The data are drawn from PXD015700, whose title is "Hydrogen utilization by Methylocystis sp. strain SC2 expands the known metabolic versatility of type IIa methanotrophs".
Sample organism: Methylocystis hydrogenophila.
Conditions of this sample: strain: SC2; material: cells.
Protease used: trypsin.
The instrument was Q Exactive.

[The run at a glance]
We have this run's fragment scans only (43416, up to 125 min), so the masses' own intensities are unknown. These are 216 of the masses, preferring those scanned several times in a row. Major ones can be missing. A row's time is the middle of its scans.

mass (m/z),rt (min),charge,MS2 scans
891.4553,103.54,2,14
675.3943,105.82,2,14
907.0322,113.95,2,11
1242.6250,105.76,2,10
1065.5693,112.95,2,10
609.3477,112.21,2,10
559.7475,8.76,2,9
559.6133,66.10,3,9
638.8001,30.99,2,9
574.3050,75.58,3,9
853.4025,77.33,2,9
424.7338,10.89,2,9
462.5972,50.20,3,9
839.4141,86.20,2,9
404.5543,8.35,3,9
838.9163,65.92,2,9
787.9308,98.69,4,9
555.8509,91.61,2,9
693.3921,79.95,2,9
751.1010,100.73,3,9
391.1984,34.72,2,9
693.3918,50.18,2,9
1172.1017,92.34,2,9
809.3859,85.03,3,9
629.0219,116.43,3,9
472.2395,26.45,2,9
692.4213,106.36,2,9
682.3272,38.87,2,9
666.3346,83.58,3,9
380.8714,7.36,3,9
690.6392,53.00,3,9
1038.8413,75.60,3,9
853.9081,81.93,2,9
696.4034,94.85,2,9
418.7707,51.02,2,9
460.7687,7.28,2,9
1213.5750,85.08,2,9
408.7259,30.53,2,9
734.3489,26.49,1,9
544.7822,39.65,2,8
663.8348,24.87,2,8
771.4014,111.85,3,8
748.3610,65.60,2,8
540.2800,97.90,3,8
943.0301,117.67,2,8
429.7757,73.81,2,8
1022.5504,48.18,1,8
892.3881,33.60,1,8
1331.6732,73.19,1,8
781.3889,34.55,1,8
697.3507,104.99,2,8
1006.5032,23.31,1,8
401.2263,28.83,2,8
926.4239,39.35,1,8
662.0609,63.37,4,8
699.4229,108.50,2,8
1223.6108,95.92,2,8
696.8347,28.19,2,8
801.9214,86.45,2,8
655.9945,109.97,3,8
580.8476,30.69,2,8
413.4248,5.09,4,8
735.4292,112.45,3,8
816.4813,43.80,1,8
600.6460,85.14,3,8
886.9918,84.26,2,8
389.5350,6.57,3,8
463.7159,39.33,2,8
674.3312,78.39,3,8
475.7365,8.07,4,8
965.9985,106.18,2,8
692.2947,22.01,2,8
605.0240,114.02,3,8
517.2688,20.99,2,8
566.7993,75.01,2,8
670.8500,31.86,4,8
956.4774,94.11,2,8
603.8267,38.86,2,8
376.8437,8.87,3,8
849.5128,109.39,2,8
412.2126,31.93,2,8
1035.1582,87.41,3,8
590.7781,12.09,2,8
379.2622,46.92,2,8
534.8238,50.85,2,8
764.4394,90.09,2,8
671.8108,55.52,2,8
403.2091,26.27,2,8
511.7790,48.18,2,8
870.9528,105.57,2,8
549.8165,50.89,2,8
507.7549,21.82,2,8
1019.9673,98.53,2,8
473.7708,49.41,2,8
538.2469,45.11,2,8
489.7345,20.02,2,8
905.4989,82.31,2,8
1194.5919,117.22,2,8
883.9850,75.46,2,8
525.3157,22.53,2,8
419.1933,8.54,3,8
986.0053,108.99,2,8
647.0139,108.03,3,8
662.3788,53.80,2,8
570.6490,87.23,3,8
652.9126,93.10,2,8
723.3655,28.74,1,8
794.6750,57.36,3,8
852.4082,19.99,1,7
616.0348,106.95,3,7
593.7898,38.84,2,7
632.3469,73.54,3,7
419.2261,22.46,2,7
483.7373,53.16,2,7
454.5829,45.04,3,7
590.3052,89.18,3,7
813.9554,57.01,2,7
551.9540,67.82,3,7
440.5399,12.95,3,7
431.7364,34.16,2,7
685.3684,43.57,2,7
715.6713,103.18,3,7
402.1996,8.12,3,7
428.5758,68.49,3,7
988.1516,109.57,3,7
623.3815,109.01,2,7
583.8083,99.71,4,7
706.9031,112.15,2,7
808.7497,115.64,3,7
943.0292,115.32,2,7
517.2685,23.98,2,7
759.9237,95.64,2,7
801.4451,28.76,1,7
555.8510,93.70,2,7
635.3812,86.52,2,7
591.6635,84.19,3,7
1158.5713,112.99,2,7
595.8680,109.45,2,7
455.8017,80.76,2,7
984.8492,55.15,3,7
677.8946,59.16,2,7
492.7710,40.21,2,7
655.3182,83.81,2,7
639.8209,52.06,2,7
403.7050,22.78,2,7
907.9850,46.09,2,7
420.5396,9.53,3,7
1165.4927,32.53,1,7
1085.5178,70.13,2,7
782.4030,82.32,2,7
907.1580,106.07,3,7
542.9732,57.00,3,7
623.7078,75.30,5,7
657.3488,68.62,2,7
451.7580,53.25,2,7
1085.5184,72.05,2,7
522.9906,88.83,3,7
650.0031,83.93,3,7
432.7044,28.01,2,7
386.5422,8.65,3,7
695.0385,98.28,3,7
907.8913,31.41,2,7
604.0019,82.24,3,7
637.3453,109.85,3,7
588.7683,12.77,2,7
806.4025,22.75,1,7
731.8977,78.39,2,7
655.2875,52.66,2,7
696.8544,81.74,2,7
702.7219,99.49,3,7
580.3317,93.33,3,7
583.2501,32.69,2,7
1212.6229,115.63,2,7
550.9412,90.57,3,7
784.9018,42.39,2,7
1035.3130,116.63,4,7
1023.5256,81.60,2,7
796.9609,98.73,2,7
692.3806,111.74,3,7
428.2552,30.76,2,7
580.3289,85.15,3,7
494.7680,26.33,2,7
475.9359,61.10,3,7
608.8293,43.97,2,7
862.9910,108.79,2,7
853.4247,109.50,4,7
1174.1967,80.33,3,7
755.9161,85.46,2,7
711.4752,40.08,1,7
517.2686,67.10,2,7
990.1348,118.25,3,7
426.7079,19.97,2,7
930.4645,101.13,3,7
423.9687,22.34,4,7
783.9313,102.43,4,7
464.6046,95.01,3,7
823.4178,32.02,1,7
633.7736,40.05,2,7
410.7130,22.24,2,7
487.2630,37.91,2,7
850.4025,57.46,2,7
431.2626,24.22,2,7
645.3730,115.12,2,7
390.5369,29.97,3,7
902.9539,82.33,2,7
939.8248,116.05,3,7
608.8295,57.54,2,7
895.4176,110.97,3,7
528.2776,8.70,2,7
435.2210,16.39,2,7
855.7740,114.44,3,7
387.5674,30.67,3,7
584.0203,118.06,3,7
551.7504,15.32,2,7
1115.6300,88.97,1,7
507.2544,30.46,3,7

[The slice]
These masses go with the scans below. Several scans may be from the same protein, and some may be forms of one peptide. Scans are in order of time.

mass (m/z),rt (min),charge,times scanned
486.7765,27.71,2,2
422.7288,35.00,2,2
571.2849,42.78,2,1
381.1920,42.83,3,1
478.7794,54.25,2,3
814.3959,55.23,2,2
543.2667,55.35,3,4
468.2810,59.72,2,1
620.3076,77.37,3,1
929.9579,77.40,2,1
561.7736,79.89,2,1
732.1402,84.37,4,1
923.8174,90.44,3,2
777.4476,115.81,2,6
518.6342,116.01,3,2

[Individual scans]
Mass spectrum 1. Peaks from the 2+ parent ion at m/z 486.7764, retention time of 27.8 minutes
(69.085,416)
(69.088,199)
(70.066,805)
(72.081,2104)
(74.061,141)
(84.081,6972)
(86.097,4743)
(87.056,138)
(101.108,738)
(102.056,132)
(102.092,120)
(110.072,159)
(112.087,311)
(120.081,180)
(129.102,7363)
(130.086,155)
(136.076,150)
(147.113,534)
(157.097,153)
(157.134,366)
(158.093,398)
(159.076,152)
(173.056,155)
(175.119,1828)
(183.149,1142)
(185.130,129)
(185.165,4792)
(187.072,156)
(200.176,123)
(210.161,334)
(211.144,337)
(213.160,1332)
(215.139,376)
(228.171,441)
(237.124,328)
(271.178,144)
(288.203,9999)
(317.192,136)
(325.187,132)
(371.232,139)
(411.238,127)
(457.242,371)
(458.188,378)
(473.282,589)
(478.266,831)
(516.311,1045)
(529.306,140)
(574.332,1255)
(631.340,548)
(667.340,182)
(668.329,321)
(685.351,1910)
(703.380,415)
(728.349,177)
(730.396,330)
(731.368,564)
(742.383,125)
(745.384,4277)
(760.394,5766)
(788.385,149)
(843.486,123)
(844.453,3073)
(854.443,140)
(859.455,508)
Fragment matches: 288.203 y2, 84.081 imm. K-NH3, 86.097 imm. L/I, 745.384 y6, 844.453 y7, 72.081 imm. V, 685.351 b6, 175.119 y1, 516.311 y4, 478.266 precursor-NH3 2+, 101.108 a1, 631.340 y5, 228.171 b2, 158.093 y1-NH3, 458.188 internal NDLD, 457.242 b4, 211.144 b2-NH3, 210.161 b2-H2O, 668.329 b6-NH3, 112.087 imm. R-NH3, 667.340 b6-H2O, 271.178 y2-NH3, 87.056 imm. N, 325.187 b3-NH3, 200.176 a2
Suggested sequence: KVNDLDIR
Probability: 99%
Runners-up: none
Protein: DNA-binding transcriptional regulator NtrC (ntrC, A0A3G8M5N9, Methylocystis rosea)

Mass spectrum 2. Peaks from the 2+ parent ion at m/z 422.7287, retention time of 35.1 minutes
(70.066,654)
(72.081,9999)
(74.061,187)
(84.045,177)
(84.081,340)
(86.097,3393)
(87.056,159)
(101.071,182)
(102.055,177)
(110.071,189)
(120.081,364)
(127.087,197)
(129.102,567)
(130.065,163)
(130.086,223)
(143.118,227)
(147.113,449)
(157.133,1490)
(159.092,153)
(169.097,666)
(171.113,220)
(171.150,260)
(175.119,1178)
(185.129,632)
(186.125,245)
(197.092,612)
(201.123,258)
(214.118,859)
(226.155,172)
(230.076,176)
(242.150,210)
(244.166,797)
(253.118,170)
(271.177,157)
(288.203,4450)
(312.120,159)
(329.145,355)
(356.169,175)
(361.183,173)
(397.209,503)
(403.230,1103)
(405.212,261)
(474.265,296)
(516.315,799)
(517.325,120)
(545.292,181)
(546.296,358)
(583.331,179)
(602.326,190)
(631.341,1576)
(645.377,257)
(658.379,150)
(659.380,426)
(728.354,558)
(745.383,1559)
Against scan 1, this peptide measures about 128.10 Da lighter. Recurring here: that scan's y1, y2, y4, y5 and y6. Shifted by that mass: scan 1's b4 to 329.145 (b3 here).
Fragment matches: 72.081 imm. V, 288.203 y2, 86.097 imm. L/I, 631.341 y5, 745.383 y6, 175.119 y1, 403.230 y3, 214.118 b2, 516.315 y4, 197.092 b2-NH3, 728.354 y6-NH3, 329.145 b3, 186.125 a2, 230.076 internal ND, 312.120 b3-NH3, 87.056 imm. N, 271.177 y2-NH3
Suggested sequence: VNDLDIR
Probability: 99%
Runners-up: none
Protein: DNA-binding transcriptional regulator NtrC (ntrC, A0A3G8M5N9, Methylocystis rosea)

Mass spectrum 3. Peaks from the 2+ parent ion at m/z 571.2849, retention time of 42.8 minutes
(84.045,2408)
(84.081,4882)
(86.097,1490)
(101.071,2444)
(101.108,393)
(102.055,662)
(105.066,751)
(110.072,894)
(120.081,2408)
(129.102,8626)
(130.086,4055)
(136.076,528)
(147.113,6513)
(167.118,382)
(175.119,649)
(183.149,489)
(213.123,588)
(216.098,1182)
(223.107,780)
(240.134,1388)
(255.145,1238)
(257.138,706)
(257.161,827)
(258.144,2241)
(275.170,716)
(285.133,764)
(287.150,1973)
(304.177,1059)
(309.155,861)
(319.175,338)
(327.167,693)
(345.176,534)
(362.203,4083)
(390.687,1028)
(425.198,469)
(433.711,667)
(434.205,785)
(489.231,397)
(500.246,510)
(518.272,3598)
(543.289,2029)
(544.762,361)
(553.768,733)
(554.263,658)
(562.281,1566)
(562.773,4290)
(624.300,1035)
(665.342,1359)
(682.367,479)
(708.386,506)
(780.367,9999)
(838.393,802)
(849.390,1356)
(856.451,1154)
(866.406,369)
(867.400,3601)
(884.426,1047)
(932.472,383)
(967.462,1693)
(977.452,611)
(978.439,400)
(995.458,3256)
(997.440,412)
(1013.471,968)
Fragment matches: 780.367 b6, 129.102 y1-H2O, 147.113 y1, 84.081 imm. K-NH3, 562.773 precursor-NH3 2+, 362.203 y3, 130.086 y1-NH3, 867.400 b7, 518.272 b4, 995.458 b8, 101.071 imm. Q, 84.045 imm. Q-NH3, 120.081 imm. F, 258.144 y2-NH3, 287.150 b2-NH3, 967.462 a8, 562.281 precursor-H2O 2+, 665.342 b5, 849.390 b7-H2O, 216.098 internal SQ, 304.177 b2, 624.300 y5, 390.687 b6 2+, 257.161 y2-H2O, 838.393 y7, 434.205 b7 2+, 275.170 y2, 977.452 b8-H2O, 345.176 y3-NH3, 425.198 b7-H2O 2+, 978.439 b8-NH3, 489.231 b8-H2O 2+, 101.108 imm. K
Suggested sequence: FRVDFDSQK
Probability: 99%
Runners-up: none
Protein: Thioredoxin (EHO51_06640, A0A3G8M399, Methylocystis rosea)

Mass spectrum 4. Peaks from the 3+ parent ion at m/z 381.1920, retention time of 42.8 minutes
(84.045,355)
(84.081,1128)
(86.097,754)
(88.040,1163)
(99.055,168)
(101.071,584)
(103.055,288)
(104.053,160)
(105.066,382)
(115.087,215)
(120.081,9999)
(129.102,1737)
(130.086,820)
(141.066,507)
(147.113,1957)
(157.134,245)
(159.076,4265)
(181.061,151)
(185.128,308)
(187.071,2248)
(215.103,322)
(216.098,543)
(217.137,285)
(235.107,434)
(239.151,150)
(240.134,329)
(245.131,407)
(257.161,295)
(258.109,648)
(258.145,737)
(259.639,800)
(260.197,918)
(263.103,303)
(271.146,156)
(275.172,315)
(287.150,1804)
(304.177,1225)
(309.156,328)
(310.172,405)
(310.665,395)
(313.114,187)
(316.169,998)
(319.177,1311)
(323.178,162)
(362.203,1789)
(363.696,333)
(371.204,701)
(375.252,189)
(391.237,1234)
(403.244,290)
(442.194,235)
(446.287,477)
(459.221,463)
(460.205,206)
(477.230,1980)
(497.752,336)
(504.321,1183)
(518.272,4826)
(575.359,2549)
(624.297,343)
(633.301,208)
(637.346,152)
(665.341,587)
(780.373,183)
Same neutral mass as scan 3, at another charge and at about the same time. Shared peaks include scan 3's b2, b4, b5, b6, y1, y2, y3 and y5.
Fragment matches: 120.081 imm. F, 518.272 b4, 477.230 y4, 147.113 y1, 287.150 b2-NH3, 362.203 y3, 129.102 y1-H2O, 304.177 b2, 88.040 imm. D, 84.081 imm. K-NH3, 130.086 y1-NH3, 259.639 b4 2+, 258.145 y2-NH3, 371.204 internal RVD, 665.341 b5, 101.071 imm. Q, 216.098 internal SQ, 459.221 y4-H2O, 235.107 internal DF-CO, 84.045 imm. Q-NH3, 624.297 y5, 497.752 y8 2+, 215.103 internal VD, 275.172 y2, 263.103 internal DF, 257.161 y2-H2O, 403.244 b3, 460.205 y4-NH3, 375.252 a3, 780.373 b6, 637.346 a5
Suggested sequence: FRVDFDSQK
Probability: 99%
Runners-up: none
Protein: Thioredoxin (EHO51_06640, A0A3G8M399, Methylocystis rosea)

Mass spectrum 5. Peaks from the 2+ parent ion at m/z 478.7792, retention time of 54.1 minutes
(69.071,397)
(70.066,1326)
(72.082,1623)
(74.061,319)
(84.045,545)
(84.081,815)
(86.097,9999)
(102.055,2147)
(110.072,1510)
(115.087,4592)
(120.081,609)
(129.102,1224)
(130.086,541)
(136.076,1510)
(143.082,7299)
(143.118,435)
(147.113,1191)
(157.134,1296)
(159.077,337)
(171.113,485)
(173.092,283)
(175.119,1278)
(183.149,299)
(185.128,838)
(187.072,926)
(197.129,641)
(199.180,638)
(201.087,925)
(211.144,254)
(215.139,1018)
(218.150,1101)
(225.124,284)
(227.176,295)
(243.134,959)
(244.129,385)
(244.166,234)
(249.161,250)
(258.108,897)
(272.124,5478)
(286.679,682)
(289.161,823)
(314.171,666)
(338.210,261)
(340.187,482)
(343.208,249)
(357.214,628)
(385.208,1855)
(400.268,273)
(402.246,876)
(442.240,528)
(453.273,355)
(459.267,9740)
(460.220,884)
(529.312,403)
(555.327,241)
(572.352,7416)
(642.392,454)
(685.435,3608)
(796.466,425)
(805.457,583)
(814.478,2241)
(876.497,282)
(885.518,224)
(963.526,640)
Fragment matches: 86.097 imm. L/I, 459.267 y4, 572.352 y5, 143.082 b2, 272.124 b3, 115.087 a2, 685.435 y6, 814.478 y7, 102.055 imm. E, 385.208 b4, 175.119 y1, 215.139 internal EL-CO, 243.134 internal EL, 201.087 internal AE, 402.246 y3, 289.161 y2, 286.679 y5 2+, 314.171 internal AEL, 199.180 internal LL-CO, 357.214 a4, 84.045 imm. E-H2O, 442.240 y4-NH3, 171.113 internal LG, 143.118 internal LG-CO, 796.466 y7-H2O, 244.129 a3, 227.176 internal LL, 225.124 internal EL-H2O, 173.092 internal AE-CO, 555.327 y5-NH3, 885.518 y8
Suggested sequence: AAELLGLNR
Probability: 99%
Runners-up: none
Protein: DNA-binding transcriptional regulator NtrC (ntrC, A0A3G8M5N9, Methylocystis rosea)

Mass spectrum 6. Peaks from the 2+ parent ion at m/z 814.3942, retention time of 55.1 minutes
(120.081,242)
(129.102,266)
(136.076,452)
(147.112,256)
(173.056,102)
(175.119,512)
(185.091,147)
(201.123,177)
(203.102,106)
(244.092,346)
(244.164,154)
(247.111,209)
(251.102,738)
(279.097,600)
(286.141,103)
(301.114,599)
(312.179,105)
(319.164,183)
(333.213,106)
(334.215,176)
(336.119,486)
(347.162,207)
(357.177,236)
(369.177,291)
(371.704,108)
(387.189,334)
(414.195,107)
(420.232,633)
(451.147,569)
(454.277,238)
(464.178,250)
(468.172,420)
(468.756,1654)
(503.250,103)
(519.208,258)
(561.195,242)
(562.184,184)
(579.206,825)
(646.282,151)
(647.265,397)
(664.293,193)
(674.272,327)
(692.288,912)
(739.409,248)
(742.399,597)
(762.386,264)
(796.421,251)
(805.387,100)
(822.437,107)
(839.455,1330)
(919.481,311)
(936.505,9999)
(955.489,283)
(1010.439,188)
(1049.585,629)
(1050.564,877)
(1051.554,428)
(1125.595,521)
Fragment matches: 936.505 y8, 468.756 y8 2+, 839.455 y7, 692.288 b6, 579.206 b5, 251.102 a2, 420.232 y7 2+, 1049.585 y9, 279.097 b2, 301.114 internal GDQ, 742.399 y6, 451.147 b4, 175.119 y1, 336.119 b3, 136.076 imm. Y, 244.092 internal DQ, 674.272 b6-H2O, 919.481 y8-NH3, 464.178 internal YGDQ, 561.195 b5-H2O, 357.177 internal DQL, 664.293 a6, 562.184 b5-NH3, 822.437 y7-NH3, 312.179 y2, 173.056 internal GD, 805.387 precursor-H2O 2+
Suggested sequence: DYGDQLPPPGLYHR
Probability: 99%
Runners-up: none
Protein: DNA-binding transcriptional regulator NtrC (ntrC, A0A3G8M5N9, Methylocystis rosea)

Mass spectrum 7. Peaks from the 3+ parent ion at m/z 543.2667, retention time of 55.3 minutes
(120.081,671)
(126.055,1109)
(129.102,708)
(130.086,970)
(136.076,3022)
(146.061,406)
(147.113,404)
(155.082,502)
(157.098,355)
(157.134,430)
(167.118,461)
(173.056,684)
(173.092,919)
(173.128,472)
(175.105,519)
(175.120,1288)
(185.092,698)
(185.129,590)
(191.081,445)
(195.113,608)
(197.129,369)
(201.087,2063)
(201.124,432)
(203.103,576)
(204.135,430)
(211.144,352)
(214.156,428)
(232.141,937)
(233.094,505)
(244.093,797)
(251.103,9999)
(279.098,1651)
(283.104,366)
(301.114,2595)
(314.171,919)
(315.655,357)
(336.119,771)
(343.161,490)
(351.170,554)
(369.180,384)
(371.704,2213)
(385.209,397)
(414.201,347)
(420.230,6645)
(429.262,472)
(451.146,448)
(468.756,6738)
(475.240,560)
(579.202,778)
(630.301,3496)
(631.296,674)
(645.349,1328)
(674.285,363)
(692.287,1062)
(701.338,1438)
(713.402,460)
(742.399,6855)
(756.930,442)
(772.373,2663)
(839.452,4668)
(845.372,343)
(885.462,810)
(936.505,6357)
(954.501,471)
The same neutral mass as scan 6, at another charge and at about the same time. Shared peaks include scan 6's b5, b6, y1, y6, y7, y7 2+, y8 and y8 2+.
Fragment matches: 251.103 a2, 742.399 y6, 468.756 y8 2+, 420.230 y7 2+, 936.505 y8, 839.452 y7, 136.076 imm. Y, 301.114 internal GDQ, 371.704 y6 2+, 279.098 b2, 645.349 y5, 175.120 y1, 692.287 b6, 244.093 internal DQ, 579.202 b5, 336.119 b3, 173.056 internal GD, 195.113 internal PP, 475.240 y3, 155.082 internal PG, 167.118 internal PP-CO, 451.146 b4, 211.144 internal LP, 414.201 internal GDQL
Suggested sequence: DYGDQLPPPGLYHR
Probability: 99%
Runners-up: none
Protein: DNA-binding transcriptional regulator NtrC (ntrC, A0A3G8M5N9, Methylocystis rosea)

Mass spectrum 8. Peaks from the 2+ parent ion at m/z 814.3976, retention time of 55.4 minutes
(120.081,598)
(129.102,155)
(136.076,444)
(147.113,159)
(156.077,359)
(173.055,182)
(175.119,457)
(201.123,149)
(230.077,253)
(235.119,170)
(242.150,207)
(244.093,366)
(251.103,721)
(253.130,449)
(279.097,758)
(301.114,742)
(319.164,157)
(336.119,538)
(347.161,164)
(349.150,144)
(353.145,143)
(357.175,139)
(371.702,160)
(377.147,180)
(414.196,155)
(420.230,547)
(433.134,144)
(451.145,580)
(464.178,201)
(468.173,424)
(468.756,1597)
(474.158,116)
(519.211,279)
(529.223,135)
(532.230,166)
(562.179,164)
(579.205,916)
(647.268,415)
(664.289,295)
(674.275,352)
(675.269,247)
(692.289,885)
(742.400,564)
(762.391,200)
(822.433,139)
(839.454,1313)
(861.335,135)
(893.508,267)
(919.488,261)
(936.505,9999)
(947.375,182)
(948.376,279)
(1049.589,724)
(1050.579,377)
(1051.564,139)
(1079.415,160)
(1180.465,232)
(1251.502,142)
The same neutral mass as scan 7, at another charge and at about the same time. The peaks in common include that scan's b5, b6, y1, y6, y7, y7 2+, y8 and y8 2+.
Fragment matches: 936.505 y8, 468.756 y8 2+, 839.454 y7, 579.205 b5, 692.289 b6, 279.097 b2, 301.114 internal GDQ, 1049.589 y9, 251.103 a2, 451.145 b4, 742.400 y6, 420.230 y7 2+, 336.119 b3, 175.119 y1, 136.076 imm. Y, 244.093 internal DQ, 674.275 b6-H2O, 664.289 a6, 675.269 b6-NH3, 242.150 internal QL, 464.178 internal YGDQ, 173.055 internal GD, 562.179 b5-NH3, 414.196 internal GDQL, 433.134 b4-H2O, 357.175 internal DQL, 822.433 y7-NH3
Suggested sequence: DYGDQLPPPGLYHR
Probability: 99%
Runners-up: none
Protein: DNA-binding transcriptional regulator NtrC (ntrC, A0A3G8M5N9, Methylocystis rosea)

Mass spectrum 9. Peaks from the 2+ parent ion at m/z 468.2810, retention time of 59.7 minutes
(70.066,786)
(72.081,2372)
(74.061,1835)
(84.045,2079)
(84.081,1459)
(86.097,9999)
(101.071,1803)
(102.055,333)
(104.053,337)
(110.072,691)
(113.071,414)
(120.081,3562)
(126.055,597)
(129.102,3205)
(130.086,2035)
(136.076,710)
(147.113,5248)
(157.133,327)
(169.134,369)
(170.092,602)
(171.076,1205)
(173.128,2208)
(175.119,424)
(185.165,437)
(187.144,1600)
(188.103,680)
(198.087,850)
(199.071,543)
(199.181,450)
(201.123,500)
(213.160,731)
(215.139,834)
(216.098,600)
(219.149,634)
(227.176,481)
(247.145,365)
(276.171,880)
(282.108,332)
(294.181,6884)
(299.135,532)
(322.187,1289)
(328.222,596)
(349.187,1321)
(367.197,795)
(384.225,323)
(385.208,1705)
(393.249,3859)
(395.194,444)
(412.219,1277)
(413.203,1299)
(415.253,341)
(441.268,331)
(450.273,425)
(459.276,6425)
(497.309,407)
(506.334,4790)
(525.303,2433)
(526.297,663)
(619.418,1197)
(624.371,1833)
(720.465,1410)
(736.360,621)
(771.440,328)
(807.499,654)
Fragment matches: 86.097 imm. L/I, 294.181 y2, 459.276 precursor-H2O 2+, 147.113 y1, 506.334 y4, 393.249 y3, 120.081 imm. F, 129.102 y1-H2O, 525.303 b5-H2O, 72.081 imm. V, 84.045 imm. Q-NH3, 130.086 y1-NH3, 74.061 imm. T, 624.371 b6-H2O, 101.071 a1, 187.144 internal TI-CO, 84.081 imm. K-NH3, 720.465 y6, 413.203 b4-NH3, 412.219 b4-H2O, 619.418 y5, 276.171 y2-H2O, 198.087 b2-H2O, 215.139 internal TI, 213.160 internal IV, 188.103 a2, 807.499 y7, 219.149 internal VF-CO, 216.098 b2, 328.222 internal TII, 199.071 b2-NH3, 299.135 b3-H2O, 227.176 internal II, 199.181 internal II-CO, 185.165 internal IV-CO, 247.145 internal VF, 415.253 internal STII, 771.440 b7-H2O
Suggested sequence: QSTIIVFK
Probability: 99%
Runners-up: none
Protein: Thioredoxin (EHO51_06640, A0A3G8M399, Methylocystis rosea)

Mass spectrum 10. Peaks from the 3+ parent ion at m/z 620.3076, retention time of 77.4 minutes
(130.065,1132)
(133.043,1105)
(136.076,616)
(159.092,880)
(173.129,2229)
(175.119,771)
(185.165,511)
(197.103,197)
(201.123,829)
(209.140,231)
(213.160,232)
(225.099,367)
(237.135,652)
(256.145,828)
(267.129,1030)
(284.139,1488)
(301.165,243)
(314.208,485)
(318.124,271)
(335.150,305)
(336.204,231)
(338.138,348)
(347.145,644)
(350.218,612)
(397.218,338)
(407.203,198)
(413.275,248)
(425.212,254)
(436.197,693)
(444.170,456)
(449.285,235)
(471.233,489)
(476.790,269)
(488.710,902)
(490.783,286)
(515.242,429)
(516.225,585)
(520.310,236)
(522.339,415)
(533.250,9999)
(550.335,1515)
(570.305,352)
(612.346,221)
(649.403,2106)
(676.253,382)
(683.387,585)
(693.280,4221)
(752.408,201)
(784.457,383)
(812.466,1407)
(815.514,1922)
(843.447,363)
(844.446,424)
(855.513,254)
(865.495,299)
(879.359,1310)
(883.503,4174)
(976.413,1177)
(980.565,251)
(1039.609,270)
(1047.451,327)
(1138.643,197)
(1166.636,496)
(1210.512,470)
Fragment matches: 533.250 y4, 693.280 y5, 883.503 b8, 173.129 a2, 649.403 b6, 550.335 b5, 284.139 internal PW, 812.466 b7, 879.359 y6, 976.413 y7, 133.043 imm. C(cam), 267.129 y4 2+, 488.710 y7 2+, 159.092 imm. W, 201.123 b2, 256.145 internal PW-CO, 175.119 y1, 436.197 y3, 237.135 internal VH, 347.145 y5 2+, 136.076 imm. Y, 350.218 internal IVH, 516.225 y4-NH3, 185.165 internal IV-CO, 1166.636 b10, 471.233 internal HVYA, 314.208 b3, 1210.512 y9, 444.170 internal PWC(cam), 515.242 y4-H2O, 522.339 a5, 676.253 y5-NH3, 338.138 y5-H2O 2+, 1047.451 y8, 335.150 y2, 865.495 b8-H2O, 490.783 b9 2+, 318.124 y2-NH3, 855.513 a8, 980.565 b9, 413.275 b4, 449.285 internal IVHV, 213.160 internal IV, 336.204 internal VHV, 209.140 internal VH-CO, 1138.643 a10
Suggested sequence: SIIVHVYAPWC(cam)PTC(cam)R
Probability: 99%
Runners-up: none
Protein: Thioredoxin (EHO51_06640, A0A3G8M399, Methylocystis rosea)

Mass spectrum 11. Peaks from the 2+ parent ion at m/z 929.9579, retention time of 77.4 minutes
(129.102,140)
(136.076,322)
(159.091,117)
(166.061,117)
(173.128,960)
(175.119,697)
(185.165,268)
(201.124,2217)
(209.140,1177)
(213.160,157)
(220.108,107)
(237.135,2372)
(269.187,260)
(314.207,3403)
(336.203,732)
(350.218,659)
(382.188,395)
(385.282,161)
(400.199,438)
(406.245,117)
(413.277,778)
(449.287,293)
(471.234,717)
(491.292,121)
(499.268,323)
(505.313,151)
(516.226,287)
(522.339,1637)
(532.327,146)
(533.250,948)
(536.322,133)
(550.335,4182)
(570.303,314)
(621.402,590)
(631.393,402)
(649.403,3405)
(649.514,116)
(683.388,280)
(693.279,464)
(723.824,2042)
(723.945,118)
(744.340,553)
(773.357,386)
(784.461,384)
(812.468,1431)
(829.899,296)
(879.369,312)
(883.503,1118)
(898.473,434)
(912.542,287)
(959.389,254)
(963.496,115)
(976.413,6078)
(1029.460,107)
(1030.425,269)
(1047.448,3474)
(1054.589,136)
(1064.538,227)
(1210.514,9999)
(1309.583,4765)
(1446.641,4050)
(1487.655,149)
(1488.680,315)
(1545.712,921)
The same neutral mass as scan 10, in a different charge state and at about the same time. Recurring here: scan 10's b7, b8, y1, y4, y5, y7, y8 and y9.
Fragment matches: 1210.514 y9, 976.413 y7, 1309.583 y10, 550.335 b5, 1446.641 y11, 1047.448 y8, 649.403 b6, 314.207 b3, 237.135 internal VH, 201.124 b2, 723.824 y11 2+, 522.339 a5, 812.468 b7, 209.140 internal VH-CO, 883.503 b8, 173.128 a2, 533.250 y4, 1545.712 y12, 413.277 b4, 336.203 internal VHV, 471.234 internal HVYA, 175.119 y1, 350.218 internal IVH, 693.279 y5, 400.199 internal HVY, 631.393 b6-H2O, 773.357 y12 2+, 499.268 internal VHVY, 136.076 imm. Y, 829.899 y13 2+, 449.287 internal IVHV, 516.226 y4-NH3, 1030.425 y8-NH3, 185.165 internal IV-CO, 959.389 y7-NH3, 385.282 a4, 213.160 internal IV, 532.327 b5-H2O, 159.091 imm. W
Suggested sequence: SIIVHVYAPWC(cam)PTC(cam)R
Probability: 99%
Runners-up: none
Protein: Thioredoxin (EHO51_06640, A0A3G8M399, Methylocystis rosea)

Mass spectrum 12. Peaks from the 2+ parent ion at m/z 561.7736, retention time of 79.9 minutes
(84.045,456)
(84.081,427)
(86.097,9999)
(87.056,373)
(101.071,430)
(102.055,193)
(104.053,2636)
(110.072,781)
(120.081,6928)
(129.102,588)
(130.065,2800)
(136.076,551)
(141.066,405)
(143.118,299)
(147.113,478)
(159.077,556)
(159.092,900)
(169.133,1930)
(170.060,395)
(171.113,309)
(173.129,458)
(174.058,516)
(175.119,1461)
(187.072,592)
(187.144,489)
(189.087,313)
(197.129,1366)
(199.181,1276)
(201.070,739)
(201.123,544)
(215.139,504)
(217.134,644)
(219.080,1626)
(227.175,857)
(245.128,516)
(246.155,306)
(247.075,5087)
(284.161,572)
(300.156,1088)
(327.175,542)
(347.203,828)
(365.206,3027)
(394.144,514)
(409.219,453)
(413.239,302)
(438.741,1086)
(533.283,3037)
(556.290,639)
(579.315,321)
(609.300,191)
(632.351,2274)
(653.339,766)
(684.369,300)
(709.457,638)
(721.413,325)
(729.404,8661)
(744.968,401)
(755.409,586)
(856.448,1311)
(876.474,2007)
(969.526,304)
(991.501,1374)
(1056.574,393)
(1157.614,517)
Fragment matches: 729.404 y6, 120.081 imm. F, 247.075 b2, 533.283 y4, 365.206 y6 2+, 104.053 imm. M, 632.351 y5, 876.474 y7, 169.133 internal PV-CO, 219.080 a2, 175.119 y1, 991.501 y8, 197.129 internal PV, 438.741 y7 2+, 159.092 imm. W, 347.203 y3, 217.134 internal FP-CO, 245.128 internal FP, 394.144 b3, 246.155 y2
Suggested sequence: MDFPVWTAR
Probability: 99%
Runners-up: none
Protein: S-adenosyl-L-methionine-dependent methyltransferase Phc (LMG27198_49270, A0A9W6GZX0, Methylocystis echinoides)

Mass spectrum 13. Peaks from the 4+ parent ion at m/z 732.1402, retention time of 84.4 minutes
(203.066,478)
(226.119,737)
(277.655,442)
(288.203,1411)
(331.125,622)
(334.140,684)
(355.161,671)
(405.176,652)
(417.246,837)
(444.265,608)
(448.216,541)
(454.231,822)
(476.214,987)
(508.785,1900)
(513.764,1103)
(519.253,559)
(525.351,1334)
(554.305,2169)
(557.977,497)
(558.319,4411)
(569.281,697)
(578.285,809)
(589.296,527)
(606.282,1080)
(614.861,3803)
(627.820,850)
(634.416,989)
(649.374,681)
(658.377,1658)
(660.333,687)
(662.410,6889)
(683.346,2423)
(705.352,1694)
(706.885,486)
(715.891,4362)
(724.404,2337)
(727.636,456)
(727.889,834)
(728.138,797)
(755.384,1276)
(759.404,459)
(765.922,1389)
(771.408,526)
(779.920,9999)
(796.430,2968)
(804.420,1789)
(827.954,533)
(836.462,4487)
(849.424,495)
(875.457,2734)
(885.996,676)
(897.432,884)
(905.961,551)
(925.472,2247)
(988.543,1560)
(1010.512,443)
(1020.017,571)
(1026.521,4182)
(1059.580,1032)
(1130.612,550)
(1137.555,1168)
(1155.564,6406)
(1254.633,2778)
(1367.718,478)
Fragment matches: 779.920 b14 2+, 662.410 b6, 1155.564 y9, 836.462 b15 2+, 558.319 b10 2+, 715.891 b13 2+, 1026.521 y8, 614.861 b11 2+, 796.430 y6, 1254.633 y10, 683.346 y5, 925.472 y7, 554.305 y4, 508.785 b9 2+, 658.377 b12 2+, 288.203 y2, 525.351 b5, 755.384 y19 3+, 1137.555 y9-H2O, 513.764 y8 2+, 634.416 a6, 627.820 y10 2+, 417.246 y3, 727.889 precursor-NH3 4+, 454.231 y7-H2O 2+, 578.285 y9 2+, 728.138 precursor-NH3 4+ isotope, 226.119 internal PQ, 569.281 y9-H2O 2+, 649.374 b12-H2O 2+, 885.996 b16 2+, 355.161 internal PQE, 331.125 internal SDQ, 444.265 b8 2+, 1020.017 y17 2+, 905.961 y15 2+, 827.954 b15-NH3 2+, 771.408 b14-NH3 2+, 557.977 b15 3+, 849.424 y14 2+, 706.885 b13-H2O 2+, 203.066 internal SD, 1367.718 y11, 727.636 precursor-H2O 4+, 277.655 y4 2+
Suggested sequence: RLAALHPQEVISDQLVETELEHEIR
Probability: 99%
Runners-up: none
Protein: DNA-binding transcriptional regulator NtrC (ntrC, A0A3G8M5N9, Methylocystis rosea)

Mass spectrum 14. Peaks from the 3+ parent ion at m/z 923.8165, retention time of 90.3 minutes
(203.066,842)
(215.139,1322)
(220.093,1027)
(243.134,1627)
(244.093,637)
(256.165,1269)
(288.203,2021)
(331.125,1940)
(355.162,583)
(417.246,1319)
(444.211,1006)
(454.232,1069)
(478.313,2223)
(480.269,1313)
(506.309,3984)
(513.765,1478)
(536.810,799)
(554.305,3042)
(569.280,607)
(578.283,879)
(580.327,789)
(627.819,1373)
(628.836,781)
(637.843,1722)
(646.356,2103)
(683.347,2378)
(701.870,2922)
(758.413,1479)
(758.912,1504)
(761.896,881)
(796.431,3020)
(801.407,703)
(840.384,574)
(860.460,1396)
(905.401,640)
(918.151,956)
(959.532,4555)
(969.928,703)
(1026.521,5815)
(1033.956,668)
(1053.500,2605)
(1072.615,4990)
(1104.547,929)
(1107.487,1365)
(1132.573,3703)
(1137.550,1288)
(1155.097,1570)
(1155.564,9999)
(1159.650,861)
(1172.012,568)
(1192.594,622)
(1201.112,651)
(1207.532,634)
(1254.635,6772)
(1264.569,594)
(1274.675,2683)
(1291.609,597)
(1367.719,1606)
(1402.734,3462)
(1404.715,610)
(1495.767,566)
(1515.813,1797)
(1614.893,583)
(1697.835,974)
Relative to scan 13, the neutral mass is about 156.10 Da lighter. Recurring here: that scan's y6, y8, y8 2+, y9, y9 2+, y10, y10 2+ and y11. Moved by the same mass, divided by the ion's charge: scan 13's b6 to 506.309 (b5 here), b10 2+ to 480.269 (b9 2+ here), b11 2+ to 536.810 (b10 2+ here), b12 2+ to 580.327 (b11 2+ here), b13 2+ to 637.843 (b12 2+ here).
Fragment matches: 1155.564 y9, 1254.635 y10, 1026.521 y8, 1072.615 b10, 959.532 b9, 506.309 b5, 1132.573 y19 2+, 1402.734 b13, 554.305 y4, 796.431 y6, 701.870 b13 2+, 1274.675 b12, 683.347 y5, 478.313 a5, 288.203 y2, 331.125 internal SDQ, 1515.813 b14, 637.843 b12 2+, 243.134 internal EL, 1367.719 y11, 758.912 b14 2+ isotope, 758.413 b14 2+, 513.765 y8 2+, 860.460 b8, 627.819 y10 2+, 215.139 internal EL-CO, 417.246 y3, 480.269 b9 2+, 1137.550 y9-H2O, 256.165 b3, 454.232 y7-H2O 2+, 444.211 internal ISDQ, 1697.835 y14, 918.151 precursor-NH3 3+, 578.283 y9 2+, 1159.650 b11, 203.066 internal SD, 536.810 b10 2+, 580.327 b11 2+, 628.836 b12-H2O 2+, 1201.112 y20 2+, 244.093 internal DQ, 1192.594 y20-NH3 2+, 569.280 y9-H2O 2+, 355.162 internal PQE, 1614.893 b15, 1495.767 y12
Suggested sequence: LAALHPQEVISDQLVETELEHEIR
Probability: 99%
Runners-up: none
Protein: DNA-binding transcriptional regulator NtrC (ntrC, A0A3G8M5N9, Methylocystis rosea)

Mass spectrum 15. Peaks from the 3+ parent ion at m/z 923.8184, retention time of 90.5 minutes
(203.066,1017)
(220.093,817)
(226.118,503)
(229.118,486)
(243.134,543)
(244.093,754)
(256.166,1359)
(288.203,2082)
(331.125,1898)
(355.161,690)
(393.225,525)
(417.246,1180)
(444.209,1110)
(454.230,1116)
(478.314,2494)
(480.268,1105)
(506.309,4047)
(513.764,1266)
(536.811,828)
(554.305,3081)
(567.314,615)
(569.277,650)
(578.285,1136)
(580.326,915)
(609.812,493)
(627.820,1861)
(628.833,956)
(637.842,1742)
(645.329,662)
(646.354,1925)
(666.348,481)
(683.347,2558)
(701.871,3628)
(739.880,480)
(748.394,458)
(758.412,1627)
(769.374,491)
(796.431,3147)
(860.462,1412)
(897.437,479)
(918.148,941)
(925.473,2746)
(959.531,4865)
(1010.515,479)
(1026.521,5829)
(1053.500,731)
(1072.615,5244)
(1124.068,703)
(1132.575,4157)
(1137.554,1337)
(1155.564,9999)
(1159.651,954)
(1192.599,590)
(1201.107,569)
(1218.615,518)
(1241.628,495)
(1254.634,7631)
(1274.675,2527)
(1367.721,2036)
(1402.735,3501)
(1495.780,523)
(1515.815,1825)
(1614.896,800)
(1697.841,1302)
The same precursor as scan 14 and at about the same time. Recurring here: that scan's y9 2+, y10, y10 2+, y11, y12, y14, y19 2+ and y20 2+.
Fragment matches: 1155.564 y9, 1254.634 y10, 1026.521 y8, 1072.615 b10, 959.531 b9, 1132.575 y19 2+, 506.309 b5, 701.871 b13 2+, 1402.735 b13, 796.431 y6, 554.305 y4, 925.473 y7, 683.347 y5, 1274.675 b12, 478.314 a5, 288.203 y2, 1367.721 y11, 331.125 internal SDQ, 627.820 y10 2+, 1515.815 b14, 637.842 b12 2+, 758.412 b14 2+, 860.462 b8, 256.166 b3, 1137.554 y9-H2O, 1697.841 y14, 513.764 y8 2+, 417.246 y3, 578.285 y9 2+, 454.230 y7-H2O 2+, 444.209 internal ISDQ, 480.268 b9 2+, 203.066 internal SD, 628.833 b12-H2O 2+, 1159.651 b11, 918.148 precursor-NH3 3+, 580.326 b11 2+, 536.811 b10 2+, 1614.896 b15, 244.093 internal DQ, 1124.068 y19-NH3 2+, 355.161 internal PQE, 569.277 y9-H2O 2+, 567.314 internal PQEVI, 1192.599 y20-NH3 2+, 1201.107 y20 2+, 243.134 internal EL, 393.225 internal AALH, 1495.780 y12, 226.118 internal PQ, 1241.628 b22 2+, 229.118 internal EV, 739.880 y12-NH3 2+, 748.394 y12 2+
Suggested sequence: LAALHPQEVISDQLVETELEHEIR
Probability: 99%
Runners-up: none
Protein: DNA-binding transcriptional regulator NtrC (ntrC, A0A3G8M5N9, Methylocystis rosea)

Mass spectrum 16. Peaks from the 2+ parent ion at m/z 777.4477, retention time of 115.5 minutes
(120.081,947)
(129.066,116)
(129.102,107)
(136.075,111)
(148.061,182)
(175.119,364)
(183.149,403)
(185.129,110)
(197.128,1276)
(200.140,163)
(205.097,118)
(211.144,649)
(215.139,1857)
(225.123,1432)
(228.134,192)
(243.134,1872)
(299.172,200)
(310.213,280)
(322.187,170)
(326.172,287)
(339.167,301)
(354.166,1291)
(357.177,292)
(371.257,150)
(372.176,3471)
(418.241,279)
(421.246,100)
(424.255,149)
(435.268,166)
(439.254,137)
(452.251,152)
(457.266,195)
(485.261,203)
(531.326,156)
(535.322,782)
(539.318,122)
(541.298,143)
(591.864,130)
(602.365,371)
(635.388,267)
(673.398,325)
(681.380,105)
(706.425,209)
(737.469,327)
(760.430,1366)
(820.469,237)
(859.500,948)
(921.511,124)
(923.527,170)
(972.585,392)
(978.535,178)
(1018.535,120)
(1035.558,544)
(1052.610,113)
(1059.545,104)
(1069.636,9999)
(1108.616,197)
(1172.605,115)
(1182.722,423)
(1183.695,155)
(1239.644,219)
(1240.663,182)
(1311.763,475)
Fragment matches: 1069.636 y11, 372.176 b3, 243.134 b2, 215.139 a2, 225.123 b2-H2O, 760.430 y8, 354.166 b3-H2O, 859.500 y9, 535.322 y11 2+, 211.144 internal IP, 1311.763 y13, 1182.722 y12, 183.149 internal IP-CO, 972.585 y10, 602.365 y6, 175.119 y1, 673.398 y7, 310.213 internal PLV, 418.241 y4, 485.261 b4, 457.266 a4, 531.326 y5, 591.864 y12 2+, 539.318 internal PLVSAA, 1052.610 y11-NH3, 185.129 internal AL, 421.246 y9-H2O 2+
Suggested sequence: EIEIPLVSAALAATR
Probability: 99%
Runners-up: none
Protein: DNA-binding transcriptional regulator NtrC (ntrC, A0A3G8M5N9, Methylocystis rosea)

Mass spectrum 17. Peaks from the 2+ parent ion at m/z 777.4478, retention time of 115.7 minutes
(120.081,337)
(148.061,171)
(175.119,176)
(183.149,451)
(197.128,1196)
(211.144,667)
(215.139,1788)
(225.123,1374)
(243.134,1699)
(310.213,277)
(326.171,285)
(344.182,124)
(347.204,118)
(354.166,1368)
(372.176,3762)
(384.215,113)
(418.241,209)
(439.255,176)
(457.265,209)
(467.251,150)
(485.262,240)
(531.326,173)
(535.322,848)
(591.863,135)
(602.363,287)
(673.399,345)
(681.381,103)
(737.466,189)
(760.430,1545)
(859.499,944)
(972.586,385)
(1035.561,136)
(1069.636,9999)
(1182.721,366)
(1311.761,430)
Same precursor as scan 16 and at about the same time. Recurring here: scan 16's y8, y9, y10, y11, y11 2+, y12, y12 2+ and y13.
Fragment matches: 1069.636 y11, 372.176 b3, 215.139 a2, 243.134 b2, 760.430 y8, 225.123 b2-H2O, 354.166 b3-H2O, 859.499 y9, 535.322 y11 2+, 211.144 internal IP, 183.149 internal IP-CO, 1311.761 y13, 972.586 y10, 1182.721 y12, 673.399 y7, 602.363 y6, 310.213 internal PLV, 485.262 b4, 418.241 y4, 457.265 a4, 175.119 y1, 531.326 y5, 467.251 b4-H2O, 591.863 y12 2+, 344.182 a3, 347.204 y3
Suggested sequence: EIEIPLVSAALAATR
Probability: 99%
Runners-up: none
Protein: DNA-binding transcriptional regulator NtrC (ntrC, A0A3G8M5N9, Methylocystis rosea)

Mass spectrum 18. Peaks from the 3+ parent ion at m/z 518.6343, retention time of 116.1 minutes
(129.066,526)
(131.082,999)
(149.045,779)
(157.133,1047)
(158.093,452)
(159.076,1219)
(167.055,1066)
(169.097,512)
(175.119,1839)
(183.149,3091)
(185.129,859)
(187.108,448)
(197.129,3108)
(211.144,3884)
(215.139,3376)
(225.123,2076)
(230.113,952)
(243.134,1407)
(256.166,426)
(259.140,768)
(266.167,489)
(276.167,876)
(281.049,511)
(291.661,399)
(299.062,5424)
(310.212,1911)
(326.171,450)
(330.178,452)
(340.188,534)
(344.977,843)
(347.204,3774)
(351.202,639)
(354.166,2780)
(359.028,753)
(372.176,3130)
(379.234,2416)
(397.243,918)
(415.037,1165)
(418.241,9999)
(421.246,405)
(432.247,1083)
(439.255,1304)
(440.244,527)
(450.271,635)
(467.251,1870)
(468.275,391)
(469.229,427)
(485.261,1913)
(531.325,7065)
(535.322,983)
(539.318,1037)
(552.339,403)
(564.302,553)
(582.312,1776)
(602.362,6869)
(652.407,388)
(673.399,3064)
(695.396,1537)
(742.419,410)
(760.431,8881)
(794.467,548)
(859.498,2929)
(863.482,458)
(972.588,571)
The same neutral mass as scan 17, in a different charge state and at about the same time. Recurring here: scan 17's y4, y5, y6, y7, y8, y9, y10 and y11 2+.
Fragment matches: 418.241 y4, 760.431 y8, 531.325 y5, 602.362 y6, 211.144 internal IP, 347.204 y3, 215.139 a2, 372.176 b3, 183.149 internal IP-CO, 673.399 y7, 859.498 y9, 354.166 b3-H2O, 225.123 b2-H2O, 485.261 b4, 310.212 internal PLV, 467.251 b4-H2O, 175.119 y1, 582.312 b5, 695.396 b6, 243.134 b2, 159.076 internal SA, 157.133 internal AL-CO, 539.318 internal PLVSAA, 131.082 internal SA-CO, 535.322 y11 2+, 230.113 internal SAA, 397.243 internal PLVS, 276.167 y2, 185.129 internal AL, 259.140 y2-NH3, 972.588 y10, 564.302 b5-H2O, 794.467 b7, 340.188 internal EIP, 169.097 internal VS-H2O, 266.167 y5 2+, 863.482 b8-H2O, 330.178 y3-NH3, 158.093 y1-NH3, 187.108 internal VS, 256.166 internal AAL, 742.419 y8-H2O, 421.246 y9-H2O 2+
Suggested sequence: EIEIPLVSAALAATR
Probability: 99%
Runners-up: none
Protein: DNA-binding transcriptional regulator NtrC (ntrC, A0A3G8M5N9, Methylocystis rosea)

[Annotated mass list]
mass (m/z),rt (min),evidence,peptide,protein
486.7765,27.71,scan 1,KVNDLDIR,ntrC
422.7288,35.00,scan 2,VNDLDIR,ntrC
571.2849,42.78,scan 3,FRVDFDSQK,Thioredoxin (A0A3G8M399)
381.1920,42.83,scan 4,FRVDFDSQK,Thioredoxin (A0A3G8M399)
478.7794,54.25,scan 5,AAELLGLNR,ntrC
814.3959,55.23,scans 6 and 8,DYGDQLPPPGLYHR,ntrC
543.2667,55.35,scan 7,DYGDQLPPPGLYHR,ntrC
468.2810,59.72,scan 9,QSTIIVFK,Thioredoxin (A0A3G8M399)
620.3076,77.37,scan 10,SIIVHVYAPWC(cam)PTC(cam)R,Thioredoxin (A0A3G8M399)
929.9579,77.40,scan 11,SIIVHVYAPWC(cam)PTC(cam)R,Thioredoxin (A0A3G8M399)
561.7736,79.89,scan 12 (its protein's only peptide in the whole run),MDFPVWTAR,S-adenosyl-L-methionine-dependent methyltransferase Phc (A0A9W6GZX0) (rests on one peptide)
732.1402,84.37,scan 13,RLAALHPQEVISDQLVETELEHEIR,ntrC
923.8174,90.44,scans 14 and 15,LAALHPQEVISDQLVETELEHEIR,ntrC
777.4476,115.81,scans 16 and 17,EIEIPLVSAALAATR,ntrC
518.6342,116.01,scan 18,EIEIPLVSAALAATR,ntrC

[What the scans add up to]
- Scans 1, 2, 5, 6, 7, 8, 13, 14, 15, 16, 17 and 18: 7 peptides of DNA-binding transcriptional regulator NtrC (ntrC, A0A3G8M5N9, Methylocystis rosea). These scans cover residues 364-388, 426-439, 443-457, 463-471 and 477-484 of its 490 residues.
- Scans 3, 4, 9, 10 and 11: 3 peptides of Thioredoxin (EHO51_06640, A0A3G8M399, Methylocystis rosea). These scans cover residues 46-60, 81-89 and 100-107 of its 132 residues.